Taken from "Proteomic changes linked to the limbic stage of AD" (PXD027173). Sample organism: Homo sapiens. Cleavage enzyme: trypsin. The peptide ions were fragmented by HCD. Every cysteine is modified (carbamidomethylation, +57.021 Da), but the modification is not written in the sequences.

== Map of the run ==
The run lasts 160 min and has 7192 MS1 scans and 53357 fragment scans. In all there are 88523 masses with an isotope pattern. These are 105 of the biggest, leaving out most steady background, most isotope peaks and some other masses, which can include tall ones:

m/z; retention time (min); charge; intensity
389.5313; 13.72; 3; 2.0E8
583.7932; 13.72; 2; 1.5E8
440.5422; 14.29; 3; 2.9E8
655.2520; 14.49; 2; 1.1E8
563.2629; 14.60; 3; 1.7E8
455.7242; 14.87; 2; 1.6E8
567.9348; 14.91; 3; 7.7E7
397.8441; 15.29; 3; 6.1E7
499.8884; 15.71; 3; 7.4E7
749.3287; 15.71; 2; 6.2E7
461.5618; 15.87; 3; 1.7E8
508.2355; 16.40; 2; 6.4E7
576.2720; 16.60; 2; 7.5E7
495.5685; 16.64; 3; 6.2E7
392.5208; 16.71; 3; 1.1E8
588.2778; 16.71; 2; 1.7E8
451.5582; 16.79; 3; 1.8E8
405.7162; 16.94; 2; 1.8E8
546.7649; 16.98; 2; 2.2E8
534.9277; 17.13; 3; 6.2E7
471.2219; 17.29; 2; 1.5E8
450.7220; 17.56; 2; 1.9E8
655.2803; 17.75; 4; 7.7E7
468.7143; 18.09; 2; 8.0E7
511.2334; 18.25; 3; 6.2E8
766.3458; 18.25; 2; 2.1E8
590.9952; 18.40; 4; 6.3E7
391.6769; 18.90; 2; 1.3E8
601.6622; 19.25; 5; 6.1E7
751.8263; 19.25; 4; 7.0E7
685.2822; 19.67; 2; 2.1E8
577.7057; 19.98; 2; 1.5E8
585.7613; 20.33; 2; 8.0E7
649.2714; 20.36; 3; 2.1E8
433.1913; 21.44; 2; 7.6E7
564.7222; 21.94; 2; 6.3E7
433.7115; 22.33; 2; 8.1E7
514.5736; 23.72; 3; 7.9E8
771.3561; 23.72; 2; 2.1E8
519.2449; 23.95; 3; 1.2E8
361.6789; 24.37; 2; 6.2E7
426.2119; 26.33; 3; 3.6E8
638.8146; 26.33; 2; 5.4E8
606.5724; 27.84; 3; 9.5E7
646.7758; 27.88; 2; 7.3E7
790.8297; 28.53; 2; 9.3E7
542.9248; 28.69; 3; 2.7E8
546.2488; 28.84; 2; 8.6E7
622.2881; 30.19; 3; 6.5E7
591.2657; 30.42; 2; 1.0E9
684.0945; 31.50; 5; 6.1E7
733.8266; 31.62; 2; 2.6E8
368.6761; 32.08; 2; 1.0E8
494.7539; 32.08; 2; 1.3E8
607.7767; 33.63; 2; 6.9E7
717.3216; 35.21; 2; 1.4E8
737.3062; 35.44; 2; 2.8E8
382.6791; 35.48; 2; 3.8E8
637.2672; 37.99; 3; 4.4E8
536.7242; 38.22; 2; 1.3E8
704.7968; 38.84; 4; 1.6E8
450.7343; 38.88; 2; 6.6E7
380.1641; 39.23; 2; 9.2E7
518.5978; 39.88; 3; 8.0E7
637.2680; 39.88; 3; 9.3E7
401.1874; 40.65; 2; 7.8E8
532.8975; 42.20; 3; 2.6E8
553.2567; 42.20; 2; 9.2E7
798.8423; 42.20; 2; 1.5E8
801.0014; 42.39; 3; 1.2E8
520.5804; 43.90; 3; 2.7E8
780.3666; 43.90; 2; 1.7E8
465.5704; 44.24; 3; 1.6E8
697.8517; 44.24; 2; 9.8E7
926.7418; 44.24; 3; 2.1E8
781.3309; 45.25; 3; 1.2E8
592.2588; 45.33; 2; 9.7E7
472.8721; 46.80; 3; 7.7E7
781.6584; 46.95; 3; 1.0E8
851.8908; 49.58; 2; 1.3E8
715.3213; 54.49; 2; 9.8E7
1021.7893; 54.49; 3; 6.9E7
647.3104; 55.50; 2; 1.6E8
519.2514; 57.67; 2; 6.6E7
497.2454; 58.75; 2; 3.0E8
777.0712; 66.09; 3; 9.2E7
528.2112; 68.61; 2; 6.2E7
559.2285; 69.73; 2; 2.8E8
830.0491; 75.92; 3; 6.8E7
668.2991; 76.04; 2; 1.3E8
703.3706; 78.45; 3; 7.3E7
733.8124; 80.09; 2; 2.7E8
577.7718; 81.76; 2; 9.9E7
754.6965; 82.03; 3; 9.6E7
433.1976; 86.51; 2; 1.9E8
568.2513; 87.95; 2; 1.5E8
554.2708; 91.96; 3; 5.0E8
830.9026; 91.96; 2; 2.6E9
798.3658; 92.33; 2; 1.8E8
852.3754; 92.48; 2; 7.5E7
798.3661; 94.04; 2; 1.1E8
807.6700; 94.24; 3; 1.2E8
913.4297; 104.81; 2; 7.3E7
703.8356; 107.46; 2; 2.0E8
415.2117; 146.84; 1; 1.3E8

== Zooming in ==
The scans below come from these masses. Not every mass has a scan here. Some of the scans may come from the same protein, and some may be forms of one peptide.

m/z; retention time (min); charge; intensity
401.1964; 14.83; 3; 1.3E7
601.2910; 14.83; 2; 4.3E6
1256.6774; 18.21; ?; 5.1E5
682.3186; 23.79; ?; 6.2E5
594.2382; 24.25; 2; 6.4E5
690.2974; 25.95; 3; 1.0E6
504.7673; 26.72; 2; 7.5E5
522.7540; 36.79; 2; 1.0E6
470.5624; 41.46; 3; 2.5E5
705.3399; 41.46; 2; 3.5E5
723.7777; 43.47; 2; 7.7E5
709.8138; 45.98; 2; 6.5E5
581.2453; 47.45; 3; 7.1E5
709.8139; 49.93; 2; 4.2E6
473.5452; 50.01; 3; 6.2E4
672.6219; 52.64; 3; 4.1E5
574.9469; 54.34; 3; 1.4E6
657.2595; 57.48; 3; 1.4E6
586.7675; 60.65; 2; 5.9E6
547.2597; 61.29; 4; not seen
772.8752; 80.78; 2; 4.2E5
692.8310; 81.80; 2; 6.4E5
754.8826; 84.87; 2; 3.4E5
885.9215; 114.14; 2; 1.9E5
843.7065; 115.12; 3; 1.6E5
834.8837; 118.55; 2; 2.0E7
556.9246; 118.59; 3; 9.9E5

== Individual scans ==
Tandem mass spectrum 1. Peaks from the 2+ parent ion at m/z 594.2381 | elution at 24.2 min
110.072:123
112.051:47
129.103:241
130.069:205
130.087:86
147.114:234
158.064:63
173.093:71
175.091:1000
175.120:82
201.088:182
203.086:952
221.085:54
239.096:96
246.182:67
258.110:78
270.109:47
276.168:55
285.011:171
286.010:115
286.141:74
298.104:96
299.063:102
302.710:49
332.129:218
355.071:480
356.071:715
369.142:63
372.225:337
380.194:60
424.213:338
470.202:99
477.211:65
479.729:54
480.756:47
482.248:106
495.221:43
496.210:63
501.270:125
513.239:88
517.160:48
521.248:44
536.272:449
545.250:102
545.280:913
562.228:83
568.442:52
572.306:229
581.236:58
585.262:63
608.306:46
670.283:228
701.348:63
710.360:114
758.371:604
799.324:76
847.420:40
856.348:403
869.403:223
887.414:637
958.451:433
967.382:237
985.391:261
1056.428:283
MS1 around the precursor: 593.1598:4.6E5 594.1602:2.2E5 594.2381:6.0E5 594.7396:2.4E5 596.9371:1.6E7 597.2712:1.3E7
Likeliest peptide: MAEGEAEGS[Phospho]VK (secure)
Annotation: 129.103 y1-H2O | 130.087 y1-NH3 | 147.114 y1 | 173.093 AE-CO internal | 175.091 a2 | 201.088 AE internal | 203.086 b2 | 246.182 y2 | 258.110 AEG internal | 332.129 b3 | 372.225 y4-H3PO4 | 470.202 y4 | 479.729 y10-H3PO4^2 | 501.270 y5-H3PO4 | 545.250 p-H3PO4^2 | 572.306 y6-H3PO4 | 581.236 y5-H2O | 670.283 y6 | 701.348 y7-H3PO4 | 758.371 y8-H3PO4 | 799.324 y7 | 856.348 y8 | 887.414 y9-H3PO4 | 958.451 y10-H3PO4 | 967.382 y9-H2O | 985.391 y9 | 1056.428 y10

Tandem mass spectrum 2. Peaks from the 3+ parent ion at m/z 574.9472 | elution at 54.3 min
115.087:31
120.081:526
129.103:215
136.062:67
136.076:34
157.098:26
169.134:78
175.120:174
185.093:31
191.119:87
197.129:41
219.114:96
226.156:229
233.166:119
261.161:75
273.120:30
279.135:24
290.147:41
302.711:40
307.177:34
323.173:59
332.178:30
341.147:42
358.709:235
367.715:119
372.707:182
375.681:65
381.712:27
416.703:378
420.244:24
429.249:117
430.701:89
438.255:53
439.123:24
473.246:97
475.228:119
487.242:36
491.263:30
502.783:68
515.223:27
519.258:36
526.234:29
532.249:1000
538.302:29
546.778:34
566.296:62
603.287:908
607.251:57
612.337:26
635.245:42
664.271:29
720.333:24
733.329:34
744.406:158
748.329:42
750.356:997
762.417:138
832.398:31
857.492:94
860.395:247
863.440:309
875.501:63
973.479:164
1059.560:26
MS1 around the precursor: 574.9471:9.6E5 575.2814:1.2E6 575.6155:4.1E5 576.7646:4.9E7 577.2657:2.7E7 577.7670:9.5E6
Likeliest peptide: PKPSSS[Phospho]PVIFAGGQDR (uncertain); or PKPS[Phospho]SSPVIFAGGQDR (outside chance); or PKPSS[Phospho]SPVIFAGGQDR (outside chance)
Same sequence; the site is what is uncertain.
Annotation, assuming the first: 120.081 imm(F) | 157.098 PS-CO internal | 169.134 PV-CO internal | 175.120 y1 | 185.093 PS internal | 191.119 FA-CO internal | 197.129 PV internal | 219.114 FA internal | 226.156 b2 | 233.166 IF-CO internal | 261.161 IF internal | 273.120 y2-NH3 | 290.147 y2 | 332.178 b7-H3PO4^2 | 375.681 y7^2 | 381.712 b8-H3PO4^2 | 430.701 b8^2 | 438.255 b9-H3PO4^2 | 439.123 PSSS[Phospho] internal | 473.246 y9-NH3^2 | 475.228 y4 | 487.242 b9^2 | 515.223 y5-NH3 | 532.249 y5 | 566.296 b6-H3PO4 | 603.287 y6 | 635.245 PSSS[Phospho]PV internal | 664.271 b6 | 733.329 y7-NH3 | 750.356 y7 | 762.417 b8-H3PO4 | 832.398 a8 | 860.395 b8 | 863.440 y8 | 875.501 b9-H3PO4 | 973.479 b9 | 1059.560 y10

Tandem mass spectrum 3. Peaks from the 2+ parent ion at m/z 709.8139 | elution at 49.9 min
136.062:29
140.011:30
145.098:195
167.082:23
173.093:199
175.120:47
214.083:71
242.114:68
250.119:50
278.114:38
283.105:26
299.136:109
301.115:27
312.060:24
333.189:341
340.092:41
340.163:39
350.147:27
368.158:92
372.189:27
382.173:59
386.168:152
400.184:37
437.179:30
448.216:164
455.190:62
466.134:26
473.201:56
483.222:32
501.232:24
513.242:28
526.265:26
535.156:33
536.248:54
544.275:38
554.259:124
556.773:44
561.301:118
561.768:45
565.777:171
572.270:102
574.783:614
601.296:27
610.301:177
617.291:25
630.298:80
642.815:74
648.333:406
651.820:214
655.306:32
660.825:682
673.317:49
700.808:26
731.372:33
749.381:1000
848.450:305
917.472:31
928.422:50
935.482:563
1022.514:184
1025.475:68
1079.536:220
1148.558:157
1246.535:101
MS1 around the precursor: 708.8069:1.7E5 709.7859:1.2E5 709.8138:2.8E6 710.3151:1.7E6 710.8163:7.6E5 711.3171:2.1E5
Likeliest peptide: TAS[Phospho]GSSVTSLDGTR (secure)
Annotation: 145.098 a2 | 173.093 b2 | 175.120 y1 | 242.114 b3-H3PO4 | 299.136 b4-H3PO4 | 312.060 S[Phospho]GS internal | 333.189 y3 | 340.092 b3 | 386.168 b5-H3PO4 | 448.216 y4 | 466.134 b5-H2O | 473.201 b6-H3PO4 | 544.275 y5-NH3 | 561.301 y5 | 572.270 b7-H3PO4 | 574.783 y12-H3PO4^2 | 610.301 y13-H3PO4^2 | 648.333 y6 | 660.825 p-H3PO4^2 | 673.317 b8-H3PO4 | 700.808 p-H2O^2 | 731.372 y7-H2O | 749.381 y7 | 848.450 y8 | 917.472 y9-H2O | 935.482 y9 | 1022.514 y10 | 1079.536 y11 | 1148.558 y12-H3PO4 | 1246.535 y12

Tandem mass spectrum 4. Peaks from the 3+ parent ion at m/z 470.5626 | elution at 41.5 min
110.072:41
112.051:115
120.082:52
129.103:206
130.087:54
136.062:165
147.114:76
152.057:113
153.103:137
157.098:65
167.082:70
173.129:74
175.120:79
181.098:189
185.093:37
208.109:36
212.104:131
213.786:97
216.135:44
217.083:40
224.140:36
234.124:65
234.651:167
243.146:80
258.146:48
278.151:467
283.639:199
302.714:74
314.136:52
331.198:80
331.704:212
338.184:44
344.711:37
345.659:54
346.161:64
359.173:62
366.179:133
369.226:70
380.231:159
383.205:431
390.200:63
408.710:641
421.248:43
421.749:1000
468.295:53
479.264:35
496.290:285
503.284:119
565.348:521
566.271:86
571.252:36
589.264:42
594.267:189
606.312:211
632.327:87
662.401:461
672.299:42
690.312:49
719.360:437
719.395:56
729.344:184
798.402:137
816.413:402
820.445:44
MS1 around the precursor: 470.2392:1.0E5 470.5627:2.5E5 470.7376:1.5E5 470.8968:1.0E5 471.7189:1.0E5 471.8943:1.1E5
Likeliest peptide: KNS[Phospho]AIPSELNEK (secure)
Annotation: 129.103 y1-H2O | 130.087 y1-NH3 | 147.114 y1 | 243.146 b2 | 258.146 y2-H2O | 314.136 PSE internal | 346.161 b6^2 | 383.205 b4-H3PO4 | 390.200 y3 | 408.710 y7^2 | 496.290 b5-H3PO4 | 503.284 y4 | 566.271 a5 | 594.267 b5 | 632.327 y5 | 719.360 y6 | 798.402 y7-H2O | 816.413 y7

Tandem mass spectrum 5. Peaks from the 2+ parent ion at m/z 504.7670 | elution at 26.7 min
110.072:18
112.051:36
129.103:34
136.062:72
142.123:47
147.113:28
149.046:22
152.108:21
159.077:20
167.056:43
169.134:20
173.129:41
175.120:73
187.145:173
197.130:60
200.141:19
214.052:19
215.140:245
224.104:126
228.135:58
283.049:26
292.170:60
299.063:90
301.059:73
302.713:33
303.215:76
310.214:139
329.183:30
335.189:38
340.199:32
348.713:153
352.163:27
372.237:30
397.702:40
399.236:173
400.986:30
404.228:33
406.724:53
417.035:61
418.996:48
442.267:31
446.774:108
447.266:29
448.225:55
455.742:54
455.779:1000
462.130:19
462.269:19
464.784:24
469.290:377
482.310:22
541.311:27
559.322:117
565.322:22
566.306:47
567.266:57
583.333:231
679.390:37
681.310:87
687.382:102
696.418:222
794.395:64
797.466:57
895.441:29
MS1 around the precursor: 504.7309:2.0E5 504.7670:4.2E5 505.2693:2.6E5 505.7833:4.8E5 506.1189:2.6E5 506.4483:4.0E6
Likeliest peptide: LNLTS[Phospho]PKR (uncertain)
Annotation: 175.120 y1 | 200.141 a2 | 228.135 b2 | 303.215 y2 | 329.183 NLT internal | 399.236 y7-H3PO4^2 | 442.267 b4 | 448.225 y7^2 | 455.779 p-H3PO4^2 | 469.290 y4-H3PO4 | 567.266 y4 | 797.466 y7-H3PO4 | 895.441 y7

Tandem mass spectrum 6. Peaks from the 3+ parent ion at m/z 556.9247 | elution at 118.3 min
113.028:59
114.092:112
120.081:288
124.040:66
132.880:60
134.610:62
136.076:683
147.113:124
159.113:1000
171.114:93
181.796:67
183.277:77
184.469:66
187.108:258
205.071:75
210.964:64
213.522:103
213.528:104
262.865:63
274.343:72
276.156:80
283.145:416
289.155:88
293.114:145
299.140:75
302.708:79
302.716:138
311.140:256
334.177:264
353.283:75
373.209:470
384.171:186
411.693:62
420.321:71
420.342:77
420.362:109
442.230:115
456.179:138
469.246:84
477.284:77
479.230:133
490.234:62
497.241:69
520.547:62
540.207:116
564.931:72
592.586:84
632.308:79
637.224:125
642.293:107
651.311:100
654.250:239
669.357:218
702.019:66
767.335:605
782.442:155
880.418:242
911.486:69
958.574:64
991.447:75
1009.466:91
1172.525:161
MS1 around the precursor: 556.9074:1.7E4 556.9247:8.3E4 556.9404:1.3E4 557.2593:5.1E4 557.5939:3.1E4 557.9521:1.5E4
Likeliest peptide: SVFYYEILNS[Phospho]PEK (secure)
Annotation: 120.081 imm(F) | 136.076 imm(Y) | 147.113 y1 | 159.113 a2 | 187.108 b2 | 276.156 y2 | 283.145 FY-CO internal | 293.114 YE internal | 311.140 FY internal | 334.177 b3 | 373.209 y3 | 384.171 y6^2 | 442.230 y4-H3PO4 | 456.179 YYE internal | 469.246 a4 | 479.230 b4-H2O | 497.241 b4 | 540.207 y4 | 637.224 y5-NH3 | 642.293 b5-H2O | 654.250 y5 | 669.357 y6-H3PO4 | 767.335 y6 | 782.442 y7-H3PO4 | 880.418 y7 | 911.486 y8-H3PO4 | 991.447 y8-H2O | 1009.466 y8 | 1172.525 y9

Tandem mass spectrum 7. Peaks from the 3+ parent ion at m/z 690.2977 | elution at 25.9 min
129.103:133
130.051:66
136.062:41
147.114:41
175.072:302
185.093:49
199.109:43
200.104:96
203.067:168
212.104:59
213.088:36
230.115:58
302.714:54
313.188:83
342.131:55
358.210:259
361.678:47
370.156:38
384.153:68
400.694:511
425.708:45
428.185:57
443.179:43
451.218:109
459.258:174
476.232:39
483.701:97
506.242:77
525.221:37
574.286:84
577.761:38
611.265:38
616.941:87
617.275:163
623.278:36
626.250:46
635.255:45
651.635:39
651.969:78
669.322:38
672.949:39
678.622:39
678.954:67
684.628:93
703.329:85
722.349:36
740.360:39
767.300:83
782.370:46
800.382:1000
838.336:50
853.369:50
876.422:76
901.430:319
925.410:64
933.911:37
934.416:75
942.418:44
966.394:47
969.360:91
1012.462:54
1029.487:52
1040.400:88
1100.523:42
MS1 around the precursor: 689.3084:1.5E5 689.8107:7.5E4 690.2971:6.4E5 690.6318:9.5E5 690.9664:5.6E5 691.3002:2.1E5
Likeliest peptide: DSPSKSS[Phospho]AEAQTPEDTPNK (uncertain); or DSPSKS[Phospho]SAEAQTPEDTPNK (outside chance); or DSPS[Phospho]KSSAEAQTPEDTPNK (outside chance)
Same sequence; the site is what is uncertain.
Annotation, assuming the first: 129.103 y1-H2O | 147.114 y1 | 175.072 a2 | 185.093 SP internal | 199.109 TP internal | 200.104 AQ internal | 203.067 b2 | 212.104 PN internal | 230.115 QT internal | 313.188 PSK internal | 342.131 PED internal | 358.210 y3 | 400.694 y7^2 | 443.179 TPED internal | 451.218 y8^2 | 459.258 y4 | 506.242 y9-H2O^2 | 574.286 y5 | 626.250 b12-H2O^2 | 635.255 b12^2 | 684.628 p-NH3^3 | 703.329 y6 | 782.370 y7-H2O | 800.382 y7 | 901.430 y8 | 933.911 y17^2 | 934.416 y17^2 isotope | 942.418 b10-H3PO4 | 969.360 b9 | 1012.462 y9-NH3 | 1029.487 y9 | 1040.400 b10 | 1100.523 y10

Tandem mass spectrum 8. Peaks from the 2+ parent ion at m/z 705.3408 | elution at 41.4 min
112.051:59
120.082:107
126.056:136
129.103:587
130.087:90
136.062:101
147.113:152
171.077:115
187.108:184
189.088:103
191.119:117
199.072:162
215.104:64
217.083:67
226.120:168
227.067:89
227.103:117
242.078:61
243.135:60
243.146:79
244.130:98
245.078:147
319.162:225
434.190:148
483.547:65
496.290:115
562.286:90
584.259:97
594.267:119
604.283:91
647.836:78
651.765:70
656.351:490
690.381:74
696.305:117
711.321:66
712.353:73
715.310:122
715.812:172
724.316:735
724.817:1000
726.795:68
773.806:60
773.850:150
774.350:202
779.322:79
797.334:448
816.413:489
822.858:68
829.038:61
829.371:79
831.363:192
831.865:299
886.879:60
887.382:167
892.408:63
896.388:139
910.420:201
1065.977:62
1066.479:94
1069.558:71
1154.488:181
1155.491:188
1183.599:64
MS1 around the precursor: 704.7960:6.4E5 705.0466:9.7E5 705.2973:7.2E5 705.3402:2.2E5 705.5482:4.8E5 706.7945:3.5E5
The same neutral mass as scan 4, at another charge and at about the same time. Shared peaks include that scan's b2, b5, y1 and y7.
Likeliest peptide: KNS[Phospho]AIPSELNEK (probable)
Annotation: 129.103 y1-H2O | 130.087 y1-NH3 | 147.113 y1 | 226.120 b2-NH3 | 243.146 b2 | 496.290 b5-H3PO4 | 594.267 b5 | 656.351 p-H3PO4^2 | 816.413 y7 | 1069.558 y10-H3PO4 | 1183.599 y11-H3PO4

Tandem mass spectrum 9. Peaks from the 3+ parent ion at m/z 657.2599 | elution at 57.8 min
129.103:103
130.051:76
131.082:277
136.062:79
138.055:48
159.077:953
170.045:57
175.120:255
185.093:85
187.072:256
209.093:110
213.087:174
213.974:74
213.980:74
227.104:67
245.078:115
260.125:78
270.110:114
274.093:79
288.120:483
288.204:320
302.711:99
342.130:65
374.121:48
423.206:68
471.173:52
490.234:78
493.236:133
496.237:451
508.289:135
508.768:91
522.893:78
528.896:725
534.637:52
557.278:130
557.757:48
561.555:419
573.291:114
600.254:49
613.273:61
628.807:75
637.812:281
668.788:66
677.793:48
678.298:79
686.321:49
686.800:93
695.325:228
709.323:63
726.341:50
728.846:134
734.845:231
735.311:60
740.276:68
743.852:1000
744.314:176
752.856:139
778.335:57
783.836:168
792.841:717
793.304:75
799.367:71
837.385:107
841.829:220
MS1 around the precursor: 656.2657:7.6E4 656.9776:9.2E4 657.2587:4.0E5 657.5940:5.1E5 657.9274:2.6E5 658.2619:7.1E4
Likeliest peptide: TGEPDEEEGT[Phospho]FRSS[Phospho]IR (uncertain); or TGEPDEEEGTFRS[Phospho]S[Phospho]IR (outside chance); or TGEPDEEEGT[Phospho]FRS[Phospho]SIR (outside chance)
Same sequence; the site is what is uncertain.
Annotation, assuming the first: 131.082 a2 | 159.077 b2 | 175.120 y1 | 260.125 a3 | 270.110 b3-H2O | 288.120 b3 | 288.204 y2 | 342.130 EPD internal | 374.121 DEE internal | 423.206 y6^2 | 471.173 EPDE internal | 493.236 y8-H3PO4^2 | 557.757 y9-H3PO4^2 | 561.555 y13^3 | 686.800 y11-H3PO4^2 | 740.276 b7-H2O | 744.314 y12-H3PO4^2 | 792.841 y13-H3PO4^2 | 793.304 y12^2 | 841.829 y13^2

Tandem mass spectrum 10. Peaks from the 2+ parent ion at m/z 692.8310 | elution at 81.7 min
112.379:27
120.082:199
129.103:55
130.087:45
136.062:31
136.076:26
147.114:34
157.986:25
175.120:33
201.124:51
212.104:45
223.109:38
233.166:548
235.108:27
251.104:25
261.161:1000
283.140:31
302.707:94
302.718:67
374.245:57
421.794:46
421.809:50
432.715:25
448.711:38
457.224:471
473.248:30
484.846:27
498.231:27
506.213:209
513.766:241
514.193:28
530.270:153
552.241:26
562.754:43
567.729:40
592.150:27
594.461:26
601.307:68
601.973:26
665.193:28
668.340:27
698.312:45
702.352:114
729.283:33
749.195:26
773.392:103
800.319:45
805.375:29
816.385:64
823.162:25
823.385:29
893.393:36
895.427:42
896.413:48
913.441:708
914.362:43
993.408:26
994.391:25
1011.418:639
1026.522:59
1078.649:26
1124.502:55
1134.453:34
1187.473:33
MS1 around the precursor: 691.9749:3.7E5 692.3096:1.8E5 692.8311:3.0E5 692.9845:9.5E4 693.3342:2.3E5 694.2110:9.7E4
Likeliest peptide: FLIPNASQAES[Phospho]K (probable)
Annotation: 120.082 imm(F) | 129.103 y1-H2O | 130.087 y1-NH3 | 147.114 y1 | 212.104 PN internal | 233.166 a2 | 261.161 b2 | 283.140 PNA internal | 374.245 b3 | 457.224 y9-H3PO4^2 | 498.231 PNASQ internal | 506.213 y9^2 | 513.766 y10-H3PO4^2 | 514.193 y4 | 562.754 y10^2 | 729.283 y6 | 800.319 y7 | 816.385 y8-H3PO4 | 913.441 y9-H3PO4 | 914.362 y8 | 993.408 y9-H2O | 994.391 y9-NH3 | 1011.418 y9 | 1026.522 y10-H3PO4 | 1124.502 y10

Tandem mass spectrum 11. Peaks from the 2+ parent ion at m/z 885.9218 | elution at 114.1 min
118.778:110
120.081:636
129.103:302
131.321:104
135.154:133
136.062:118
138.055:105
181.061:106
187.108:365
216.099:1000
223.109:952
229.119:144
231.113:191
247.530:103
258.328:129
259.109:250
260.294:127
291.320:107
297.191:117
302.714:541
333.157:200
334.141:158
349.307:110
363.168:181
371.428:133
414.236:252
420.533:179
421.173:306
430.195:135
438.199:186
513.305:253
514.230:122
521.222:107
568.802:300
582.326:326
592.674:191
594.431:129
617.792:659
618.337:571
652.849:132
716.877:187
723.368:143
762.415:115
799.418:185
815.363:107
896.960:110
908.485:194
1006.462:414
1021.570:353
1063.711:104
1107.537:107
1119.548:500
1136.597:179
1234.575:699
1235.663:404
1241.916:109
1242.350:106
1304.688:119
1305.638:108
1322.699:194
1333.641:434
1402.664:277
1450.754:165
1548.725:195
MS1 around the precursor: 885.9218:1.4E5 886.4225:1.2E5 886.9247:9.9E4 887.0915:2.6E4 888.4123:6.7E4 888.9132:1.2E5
Likeliest peptide: none found

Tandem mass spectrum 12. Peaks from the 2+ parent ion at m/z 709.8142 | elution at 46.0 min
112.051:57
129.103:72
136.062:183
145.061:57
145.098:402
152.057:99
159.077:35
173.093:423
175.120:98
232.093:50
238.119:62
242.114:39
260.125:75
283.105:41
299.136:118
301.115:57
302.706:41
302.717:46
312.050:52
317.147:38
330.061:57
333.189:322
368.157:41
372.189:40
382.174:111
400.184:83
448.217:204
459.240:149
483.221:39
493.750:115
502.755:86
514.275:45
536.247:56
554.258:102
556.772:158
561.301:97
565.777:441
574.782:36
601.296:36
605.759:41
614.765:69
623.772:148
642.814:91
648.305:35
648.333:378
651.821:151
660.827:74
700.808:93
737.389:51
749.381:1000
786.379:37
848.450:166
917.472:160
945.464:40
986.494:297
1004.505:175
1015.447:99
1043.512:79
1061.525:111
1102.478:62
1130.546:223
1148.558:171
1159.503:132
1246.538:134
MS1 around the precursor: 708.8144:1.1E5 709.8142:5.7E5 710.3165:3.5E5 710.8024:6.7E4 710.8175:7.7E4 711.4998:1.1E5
Same precursor as scan 3, but 4 min earlier. A modification may sit on another residue here, which would move the fragments between the two sites. Recurring here: that scan's y1, y3, y4, y5, y6, y7, y8 and y12.
Likeliest peptide: TASGSS[Phospho]VTSLDGTR (secure)
Annotation: 145.061 SG internal | 145.098 a2 | 159.077 AS internal | 173.093 b2 | 175.120 y1 | 232.093 SGS internal | 242.114 b3-H2O | 260.125 b3 | 299.136 b4-H2O | 317.147 b4 | 333.189 y3 | 448.217 y4 | 459.240 y9-H3PO4^2 | 502.755 y10-H3PO4^2 | 561.301 y5 | 574.782 y12-H3PO4^2 | 614.765 y12-H2O^2 | 623.772 y12^2 | 648.333 y6 | 660.827 p-H3PO4^2 | 700.808 p-H2O^2 | 749.381 y7 | 848.450 y8 | 917.472 y9-H3PO4 | 1004.505 y10-H3PO4 | 1015.447 y9 | 1061.525 y11-H3PO4 | 1102.478 y10 | 1148.558 y12-H3PO4 | 1159.503 y11 | 1246.538 y12

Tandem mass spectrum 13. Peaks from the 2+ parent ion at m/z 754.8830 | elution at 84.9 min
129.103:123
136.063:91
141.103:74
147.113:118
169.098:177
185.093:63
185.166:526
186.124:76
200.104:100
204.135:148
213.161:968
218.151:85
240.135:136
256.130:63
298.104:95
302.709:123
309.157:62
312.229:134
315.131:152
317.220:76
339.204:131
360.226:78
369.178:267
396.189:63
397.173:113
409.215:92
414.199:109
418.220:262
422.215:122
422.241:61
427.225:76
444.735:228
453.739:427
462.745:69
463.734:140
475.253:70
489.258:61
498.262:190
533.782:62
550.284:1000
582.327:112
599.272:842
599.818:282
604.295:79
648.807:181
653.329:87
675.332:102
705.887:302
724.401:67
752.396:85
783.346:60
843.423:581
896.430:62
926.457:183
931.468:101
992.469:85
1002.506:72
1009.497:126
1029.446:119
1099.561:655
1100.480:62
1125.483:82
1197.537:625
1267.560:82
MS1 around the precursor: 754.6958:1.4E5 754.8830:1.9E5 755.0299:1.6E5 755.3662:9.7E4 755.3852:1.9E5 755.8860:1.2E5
Likeliest peptide: LVVPASQCGS[Phospho]LIGK (uncertain); or LVVPAS[Phospho]QCGSLIGK (uncertain)
Same sequence; the site is what is uncertain.
Annotation, assuming the first: 129.103 y1-H2O | 141.103 PA-CO internal | 147.113 y1 | 169.098 PA internal | 185.166 a2 | 186.124 y2-H2O | 204.135 y2 | 213.161 b2 | 256.130 PAS internal | 312.229 b3 | 317.220 y3 | 550.284 y11-H3PO4^2 | 599.272 y11^2 | 599.818 y12-H3PO4^2 | 648.807 y12^2 | 931.468 y9-H3PO4 | 1002.506 y10-H3PO4 | 1029.446 y9 | 1099.561 y11-H3PO4 | 1100.480 y10 | 1197.537 y11

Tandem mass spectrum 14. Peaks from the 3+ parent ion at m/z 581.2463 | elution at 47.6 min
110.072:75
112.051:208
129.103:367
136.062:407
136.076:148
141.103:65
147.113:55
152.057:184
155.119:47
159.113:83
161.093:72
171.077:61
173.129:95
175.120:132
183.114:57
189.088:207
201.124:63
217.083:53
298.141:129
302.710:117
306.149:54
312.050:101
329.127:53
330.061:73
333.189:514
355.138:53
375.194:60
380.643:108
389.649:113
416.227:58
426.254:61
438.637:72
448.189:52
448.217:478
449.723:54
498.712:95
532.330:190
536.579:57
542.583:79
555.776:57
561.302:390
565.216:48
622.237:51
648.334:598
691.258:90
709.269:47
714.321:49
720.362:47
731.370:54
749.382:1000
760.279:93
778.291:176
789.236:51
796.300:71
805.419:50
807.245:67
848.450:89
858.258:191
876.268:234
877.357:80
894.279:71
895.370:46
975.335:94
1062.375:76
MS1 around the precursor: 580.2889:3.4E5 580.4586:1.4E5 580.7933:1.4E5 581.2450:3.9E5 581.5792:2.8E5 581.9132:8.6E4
Likeliest peptide: SRT[Phospho]AS[Phospho]GSSVTSLDGTR (uncertain); or S[Phospho]RTAS[Phospho]GSSVTSLDGTR (outside chance); or S[Phospho]RT[Phospho]ASGSSVTSLDGTR (outside chance)
Same sequence; the site is what is uncertain.
Annotation, assuming the first: 161.093 TS-CO internal | 171.077 TS-H2O internal | 173.129 VT-CO internal | 175.120 y1 | 183.114 VT-H2O internal | 189.088 TS internal | 201.124 VT internal | 333.189 y3 | 355.138 b7-H3PO4^2 | 375.194 y7^2 | 438.637 b8-H2O^2 | 448.189 b9-H3PO4^2 | 448.217 y4 | 498.712 b10-H3PO4^2 | 561.302 y5 | 565.216 b5-H3PO4 | 622.237 b6-H3PO4 | 648.334 y6 | 709.269 b7-H3PO4 | 731.370 y7-H2O | 749.382 y7 | 789.236 b7-H2O | 796.300 b8-H3PO4 | 807.245 b7 | 848.450 y8 | 876.268 b8-H2O | 894.279 b8 | 895.370 b9-H3PO4 | 975.335 b9-H2O

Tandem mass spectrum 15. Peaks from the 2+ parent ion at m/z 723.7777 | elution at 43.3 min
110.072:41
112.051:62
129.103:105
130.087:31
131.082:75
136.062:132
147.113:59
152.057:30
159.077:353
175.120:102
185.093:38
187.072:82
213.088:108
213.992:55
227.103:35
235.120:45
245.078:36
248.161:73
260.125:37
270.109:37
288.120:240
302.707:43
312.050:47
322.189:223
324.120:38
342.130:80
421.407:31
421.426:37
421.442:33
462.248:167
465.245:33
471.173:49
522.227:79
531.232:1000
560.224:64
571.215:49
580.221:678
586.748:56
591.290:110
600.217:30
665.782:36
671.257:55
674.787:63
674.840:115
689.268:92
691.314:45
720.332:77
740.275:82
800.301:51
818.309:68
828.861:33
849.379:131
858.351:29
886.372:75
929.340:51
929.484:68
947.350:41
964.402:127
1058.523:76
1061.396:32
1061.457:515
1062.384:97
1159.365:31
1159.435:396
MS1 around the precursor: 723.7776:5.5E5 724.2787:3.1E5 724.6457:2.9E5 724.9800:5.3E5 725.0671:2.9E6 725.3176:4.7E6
Likeliest peptide: TGEPDEEEGT[Phospho]FR (secure)
Annotation: 131.082 a2 | 159.077 b2 | 175.120 y1 | 185.093 PD-CO internal | 187.072 GE internal | 213.088 PD internal | 227.103 EP internal | 245.078 DE internal | 260.125 a3 | 270.109 b3-H2O | 288.120 b3 | 322.189 y2 | 324.120 EPD-H2O internal | 342.130 EPD internal | 462.248 y4-H3PO4 | 471.173 EPDE internal | 531.232 y9-H3PO4^2 | 560.224 y4 | 571.215 y9-H2O^2 | 580.221 y9^2 | 591.290 y5-H3PO4 | 600.217 PDEEE internal | 671.257 y5-H2O | 674.787 p-H3PO4^2 | 689.268 y5 | 720.332 y6-H3PO4 | 740.275 b7-H2O | 800.301 y6-H2O | 818.309 y6 | 849.379 y7-H3PO4 | 929.340 y7-H2O | 947.350 y7 | 964.402 y8-H3PO4 | 1061.457 y9-H3PO4 | 1062.384 y8 | 1159.435 y9

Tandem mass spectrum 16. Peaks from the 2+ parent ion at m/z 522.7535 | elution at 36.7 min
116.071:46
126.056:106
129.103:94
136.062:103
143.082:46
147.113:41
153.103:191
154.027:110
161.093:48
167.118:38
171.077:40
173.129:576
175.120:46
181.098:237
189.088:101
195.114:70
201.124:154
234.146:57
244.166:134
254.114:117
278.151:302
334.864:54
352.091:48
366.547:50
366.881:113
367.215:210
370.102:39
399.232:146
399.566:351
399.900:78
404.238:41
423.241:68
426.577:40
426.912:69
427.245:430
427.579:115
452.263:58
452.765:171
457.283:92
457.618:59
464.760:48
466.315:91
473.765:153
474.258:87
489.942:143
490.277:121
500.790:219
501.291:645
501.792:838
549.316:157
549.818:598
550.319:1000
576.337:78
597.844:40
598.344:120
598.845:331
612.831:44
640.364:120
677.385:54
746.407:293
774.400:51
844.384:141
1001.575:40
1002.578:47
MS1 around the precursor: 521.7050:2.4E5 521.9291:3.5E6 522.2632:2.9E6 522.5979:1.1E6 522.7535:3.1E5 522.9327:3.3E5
Likeliest peptide: TVS[Phospho]TGTALSK (secure)
Annotation: 129.103 y1-H2O | 147.113 y1 | 173.129 a2 | 201.124 b2 | 234.146 y2 | 423.241 y9-H3PO4^2 | 473.765 p-H3PO4^2 | 576.337 y6 | 677.385 y7 | 746.407 y8-H3PO4 | 844.384 y8

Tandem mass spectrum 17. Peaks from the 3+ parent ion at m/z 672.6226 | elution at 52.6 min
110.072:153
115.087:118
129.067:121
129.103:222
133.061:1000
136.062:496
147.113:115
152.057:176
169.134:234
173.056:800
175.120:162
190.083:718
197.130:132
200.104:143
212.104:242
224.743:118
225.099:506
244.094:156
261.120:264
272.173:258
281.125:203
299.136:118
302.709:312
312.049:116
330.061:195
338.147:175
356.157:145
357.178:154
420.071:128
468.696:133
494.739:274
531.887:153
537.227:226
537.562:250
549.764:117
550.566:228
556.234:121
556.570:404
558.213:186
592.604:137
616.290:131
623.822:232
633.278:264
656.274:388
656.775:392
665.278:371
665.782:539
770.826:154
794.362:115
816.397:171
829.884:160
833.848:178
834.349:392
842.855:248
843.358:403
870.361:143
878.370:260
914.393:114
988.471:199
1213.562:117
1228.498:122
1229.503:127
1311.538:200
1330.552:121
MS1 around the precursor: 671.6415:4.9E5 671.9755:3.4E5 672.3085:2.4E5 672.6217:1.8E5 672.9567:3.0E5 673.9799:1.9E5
Likeliest peptide: SHTS[Phospho]EGAHLDITPNSGAAGN (uncertain); or SHT[Phospho]SEGAHLDITPNSGAAGN (outside chance)
Same sequence; the site is what is uncertain.
Annotation, assuming the first: 110.072 imm(H) | 129.067 GA internal | 133.061 y1 | 173.056 y2-NH3 | 190.083 y2 | 200.104 GAA internal | 212.104 PN internal | 225.099 b2 | 244.094 y3-NH3 | 261.120 y3 | 281.125 PNS-H2O internal | 299.136 PNS internal | 356.157 PNSG internal | 558.213 b10^2 | 616.290 b12-H3PO4^2 | 656.274 b12-H2O^2 | 656.775 b12-H2O^2 isotope | 665.278 b12^2 | 665.782 b12^2 isotope | 770.826 b14^2 | 833.848 b16-H2O^2 | 834.349 b16-NH3^2 | 842.855 b16^2 | 843.358 b16^2 isotope | 878.370 b17^2 | 1228.498 b11 | 1229.503 b11 isotope | 1311.538 b12-H2O

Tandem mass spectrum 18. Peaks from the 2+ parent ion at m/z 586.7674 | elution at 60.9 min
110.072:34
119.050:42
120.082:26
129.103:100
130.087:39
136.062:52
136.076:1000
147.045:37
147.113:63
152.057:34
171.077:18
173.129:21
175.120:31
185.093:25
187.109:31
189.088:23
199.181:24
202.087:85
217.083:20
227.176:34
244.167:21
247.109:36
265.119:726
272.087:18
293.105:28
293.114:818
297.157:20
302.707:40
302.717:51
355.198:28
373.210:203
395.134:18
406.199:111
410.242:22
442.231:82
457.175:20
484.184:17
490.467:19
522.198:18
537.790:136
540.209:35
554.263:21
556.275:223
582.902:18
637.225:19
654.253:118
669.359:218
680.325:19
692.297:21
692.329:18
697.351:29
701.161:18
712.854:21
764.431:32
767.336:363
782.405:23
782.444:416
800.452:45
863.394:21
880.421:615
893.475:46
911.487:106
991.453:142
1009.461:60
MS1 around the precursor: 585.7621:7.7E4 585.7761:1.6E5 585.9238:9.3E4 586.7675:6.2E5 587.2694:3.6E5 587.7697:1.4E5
Against scan 6, this peptide measures about 496.23 Da lighter. Recurring here: scan 6's y1, y3, y4, y5, y6, y7 and y8.
Likeliest peptide: YEILNS[Phospho]PEK (secure)
Annotation: 129.103 y1-H2O | 130.087 y1-NH3 | 136.076 imm(Y) | 147.113 y1 | 199.181 IL-CO internal | 227.176 IL internal | 265.119 a2 | 293.114 b2 | 355.198 y3-H2O | 373.210 y3 | 395.134 LNS[Phospho] internal | 406.199 b3 | 442.231 y4-H3PO4 | 522.198 y4-H2O | 540.209 y4 | 556.275 y5-H3PO4 | 637.225 y5-NH3 | 654.253 y5 | 669.359 y6-H3PO4 | 767.336 y6 | 782.444 y7-H3PO4 | 863.394 y7-NH3 | 880.421 y7 | 911.487 y8-H3PO4 | 991.453 y8-H2O | 1009.461 y8

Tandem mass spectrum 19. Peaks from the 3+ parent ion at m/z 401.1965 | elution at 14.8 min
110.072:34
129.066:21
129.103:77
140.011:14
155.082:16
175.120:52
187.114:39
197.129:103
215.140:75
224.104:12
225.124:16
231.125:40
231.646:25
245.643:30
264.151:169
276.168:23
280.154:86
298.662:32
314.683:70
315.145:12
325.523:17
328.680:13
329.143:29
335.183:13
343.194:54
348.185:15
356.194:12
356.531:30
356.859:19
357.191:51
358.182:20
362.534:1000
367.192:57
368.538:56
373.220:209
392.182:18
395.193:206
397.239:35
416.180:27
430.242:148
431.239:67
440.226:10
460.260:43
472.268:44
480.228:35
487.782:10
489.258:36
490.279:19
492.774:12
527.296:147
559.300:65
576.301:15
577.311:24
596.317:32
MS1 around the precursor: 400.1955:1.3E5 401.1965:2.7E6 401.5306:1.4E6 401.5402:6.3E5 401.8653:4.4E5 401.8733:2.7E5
Likeliest peptide: EIKHS[Phospho]PGPTR (secure)
Annotation: 110.072 imm(H) | 155.082 PG internal | 175.120 y1 | 187.114 y3^2 | 215.140 a2 | 225.124 b2-H2O | 245.643 b4-H2O^2 | 264.151 y5^2 | 276.168 y2 | 298.662 y6-H3PO4^2 | 329.143 b5-H2O^2 | 356.194 y3-NH3 | 358.182 y9^3 | 367.192 y7-H3PO4^2 | 368.538 p-H3PO4^3 | 373.220 y3 | 395.193 p-H2O^3 | 416.180 y7^2 | 430.242 y4 | 431.239 y8-H3PO4^2 | 480.228 y8^2 | 487.782 y9-H3PO4^2 | 490.279 b4-H2O | 527.296 y5 | 577.311 b5-H3PO4 | 596.317 y6-H3PO4

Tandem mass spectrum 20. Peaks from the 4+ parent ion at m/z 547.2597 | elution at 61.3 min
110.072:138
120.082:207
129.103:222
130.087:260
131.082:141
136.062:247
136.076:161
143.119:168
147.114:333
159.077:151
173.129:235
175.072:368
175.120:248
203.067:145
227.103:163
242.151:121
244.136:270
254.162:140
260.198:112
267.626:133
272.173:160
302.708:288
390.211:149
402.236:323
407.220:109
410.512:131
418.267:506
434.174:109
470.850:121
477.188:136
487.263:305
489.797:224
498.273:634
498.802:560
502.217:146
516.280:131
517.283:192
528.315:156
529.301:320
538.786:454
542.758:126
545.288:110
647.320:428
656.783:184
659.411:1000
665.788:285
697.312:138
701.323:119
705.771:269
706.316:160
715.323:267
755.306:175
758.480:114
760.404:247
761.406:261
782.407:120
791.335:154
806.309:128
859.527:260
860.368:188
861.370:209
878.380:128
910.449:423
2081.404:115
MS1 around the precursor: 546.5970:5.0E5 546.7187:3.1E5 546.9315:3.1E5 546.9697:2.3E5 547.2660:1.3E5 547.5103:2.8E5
Likeliest peptide: ASHEHEDKS[Phospho]PETVLQSAIK (secure)
Annotation: 110.072 imm(H) | 129.103 y1-H2O | 130.087 y1-NH3 | 131.082 a2 | 147.114 y1 | 159.077 b2 | 260.198 y2 | 418.267 y4 | 502.217 b9-H3PO4^2 | 528.315 y5-H2O | 529.301 y5-NH3 | 542.758 p-H2O^4 | 659.411 y6 | 665.788 b12-H3PO4^2 | 705.771 b12-H2O^2 | 715.323 b13-H3PO4^2 | 755.306 b13-H2O^2 | 758.480 y7 | 806.309 b7 | 859.527 y8

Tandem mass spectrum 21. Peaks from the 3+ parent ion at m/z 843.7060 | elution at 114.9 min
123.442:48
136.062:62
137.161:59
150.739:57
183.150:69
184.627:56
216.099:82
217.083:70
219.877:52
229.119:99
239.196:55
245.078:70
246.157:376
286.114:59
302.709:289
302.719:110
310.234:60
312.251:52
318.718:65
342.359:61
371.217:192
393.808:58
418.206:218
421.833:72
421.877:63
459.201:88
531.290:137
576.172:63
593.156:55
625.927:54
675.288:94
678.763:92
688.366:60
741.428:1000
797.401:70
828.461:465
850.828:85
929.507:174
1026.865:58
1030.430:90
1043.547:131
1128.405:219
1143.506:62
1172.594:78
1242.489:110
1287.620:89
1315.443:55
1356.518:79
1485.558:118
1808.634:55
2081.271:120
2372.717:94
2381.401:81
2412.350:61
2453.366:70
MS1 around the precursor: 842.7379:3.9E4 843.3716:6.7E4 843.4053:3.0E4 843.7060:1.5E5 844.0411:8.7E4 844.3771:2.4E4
Likeliest peptide: ASYHFS[Phospho]PEELDENTSPLLGDAR picked at isotope +1 (secure)
Annotation: 216.099 NT internal | 217.083 DE-CO internal | 229.119 LD internal | 245.078 DE internal | 246.157 y2 | 371.217 y7^2 | 418.206 y4 | 459.201 b4 | 531.290 y5 | 675.288 b6-H3PO4 | 678.763 b11^2 | 741.428 y7 | 828.461 y8 | 850.828 b14^2 | 929.507 y9 | 1030.430 b9-H3PO4 | 1043.547 y10 | 1128.405 b9 | 1143.506 b10-H3PO4 | 1172.594 y11 | 1287.620 y12 | 1356.518 b11 | 1485.558 b12

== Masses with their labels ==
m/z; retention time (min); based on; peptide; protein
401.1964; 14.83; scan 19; EIKHS[Phospho]PGPTR; OPTN
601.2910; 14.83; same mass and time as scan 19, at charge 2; EIKHS[Phospho]PGPTR; OPTN
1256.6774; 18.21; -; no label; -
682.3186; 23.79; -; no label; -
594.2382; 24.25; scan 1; MAEGEAEGS[Phospho]VK; OPTN
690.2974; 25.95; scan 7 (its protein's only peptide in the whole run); DSPSKSS[Phospho]AEAQTPEDTPNK (site uncertain); TGOLN2 (rests on one peptide)
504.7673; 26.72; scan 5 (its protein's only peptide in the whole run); LNLTS[Phospho]PKR (uncertain); ANKHD1, if the peptide is right (rests on one peptide)
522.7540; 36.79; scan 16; TVS[Phospho]TGTALSK; OPTN
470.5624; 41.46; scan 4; KNS[Phospho]AIPSELNEK; OPTN
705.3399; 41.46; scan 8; KNS[Phospho]AIPSELNEK; OPTN
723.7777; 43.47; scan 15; TGEPDEEEGT[Phospho]FR; FXYD1
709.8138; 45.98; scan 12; TASGSS[Phospho]VTSLDGTR; NDRG1
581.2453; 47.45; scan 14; SRT[Phospho]AS[Phospho]GSSVTSLDGTR (site uncertain); NDRG1
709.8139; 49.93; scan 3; TAS[Phospho]GSSVTSLDGTR; NDRG1
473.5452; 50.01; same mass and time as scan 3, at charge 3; TAS[Phospho]GSSVTSLDGTR; NDRG1
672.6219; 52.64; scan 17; SHTS[Phospho]EGAHLDITPNSGAAGN (site uncertain); NDRG1
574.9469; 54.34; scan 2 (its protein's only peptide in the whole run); PKPSSS[Phospho]PVIFAGGQDR (site uncertain); PCBP2 (rests on one peptide)
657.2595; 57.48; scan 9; TGEPDEEEGT[Phospho]FRSS[Phospho]IR (site uncertain); FXYD1
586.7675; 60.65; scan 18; YEILNS[Phospho]PEK; YWHAZ (or a close relative)
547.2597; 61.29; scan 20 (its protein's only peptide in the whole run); ASHEHEDKS[Phospho]PETVLQSAIK; USP25 (rests on one peptide)
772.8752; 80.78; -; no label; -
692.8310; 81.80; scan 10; FLIPNASQAES[Phospho]K; YWHAZ
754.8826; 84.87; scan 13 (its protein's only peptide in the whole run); LVVPASQCGS[Phospho]LIGK (site uncertain); PCBP2 (or a close relative) (rests on one peptide)
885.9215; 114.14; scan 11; no label; -
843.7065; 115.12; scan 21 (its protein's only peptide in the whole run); ASYHFS[Phospho]PEELDENTSPLLGDAR picked at isotope +1; TACC1 (rests on one peptide)
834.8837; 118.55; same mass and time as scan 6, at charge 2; SVFYYEILNS[Phospho]PEK; YWHAZ (or a close relative)
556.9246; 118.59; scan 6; SVFYYEILNS[Phospho]PEK; YWHAZ (or a close relative)

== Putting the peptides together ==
- Scans 1, 4, 8, 16 and 19: 4 peptides of Optineurin (OPTN, Q96CV9). These scans cover residues 183-213 and 340-351 of its 577 residues.
- Scans 2 and 13: 2 peptides of Poly(rC)-binding protein 2 (PCBP2, Q15366). These scans cover residues 102-115 and 184-199 of its 365 residues. 1 of the peptides could also come from a close relative.
- Scans 3, 12, 14 and 17: 3 peptides of Protein NDRG1 (NDRG1, Q92597). These scans cover residues 326-341 and 364-383 of its 394 residues.
- Scans 6, 10 and 18: 3 peptides of 14-3-3 protein zeta/delta (YWHAZ, P63104). These scans cover residues 104-115 and 175-187 of its 245 residues. 2 of the peptides could also come from a close relative.
- Scans 9 and 15: 2 peptides of Phospholemman (FXYD1, O00168). These scans cover residues 70-85 of its 92 residues.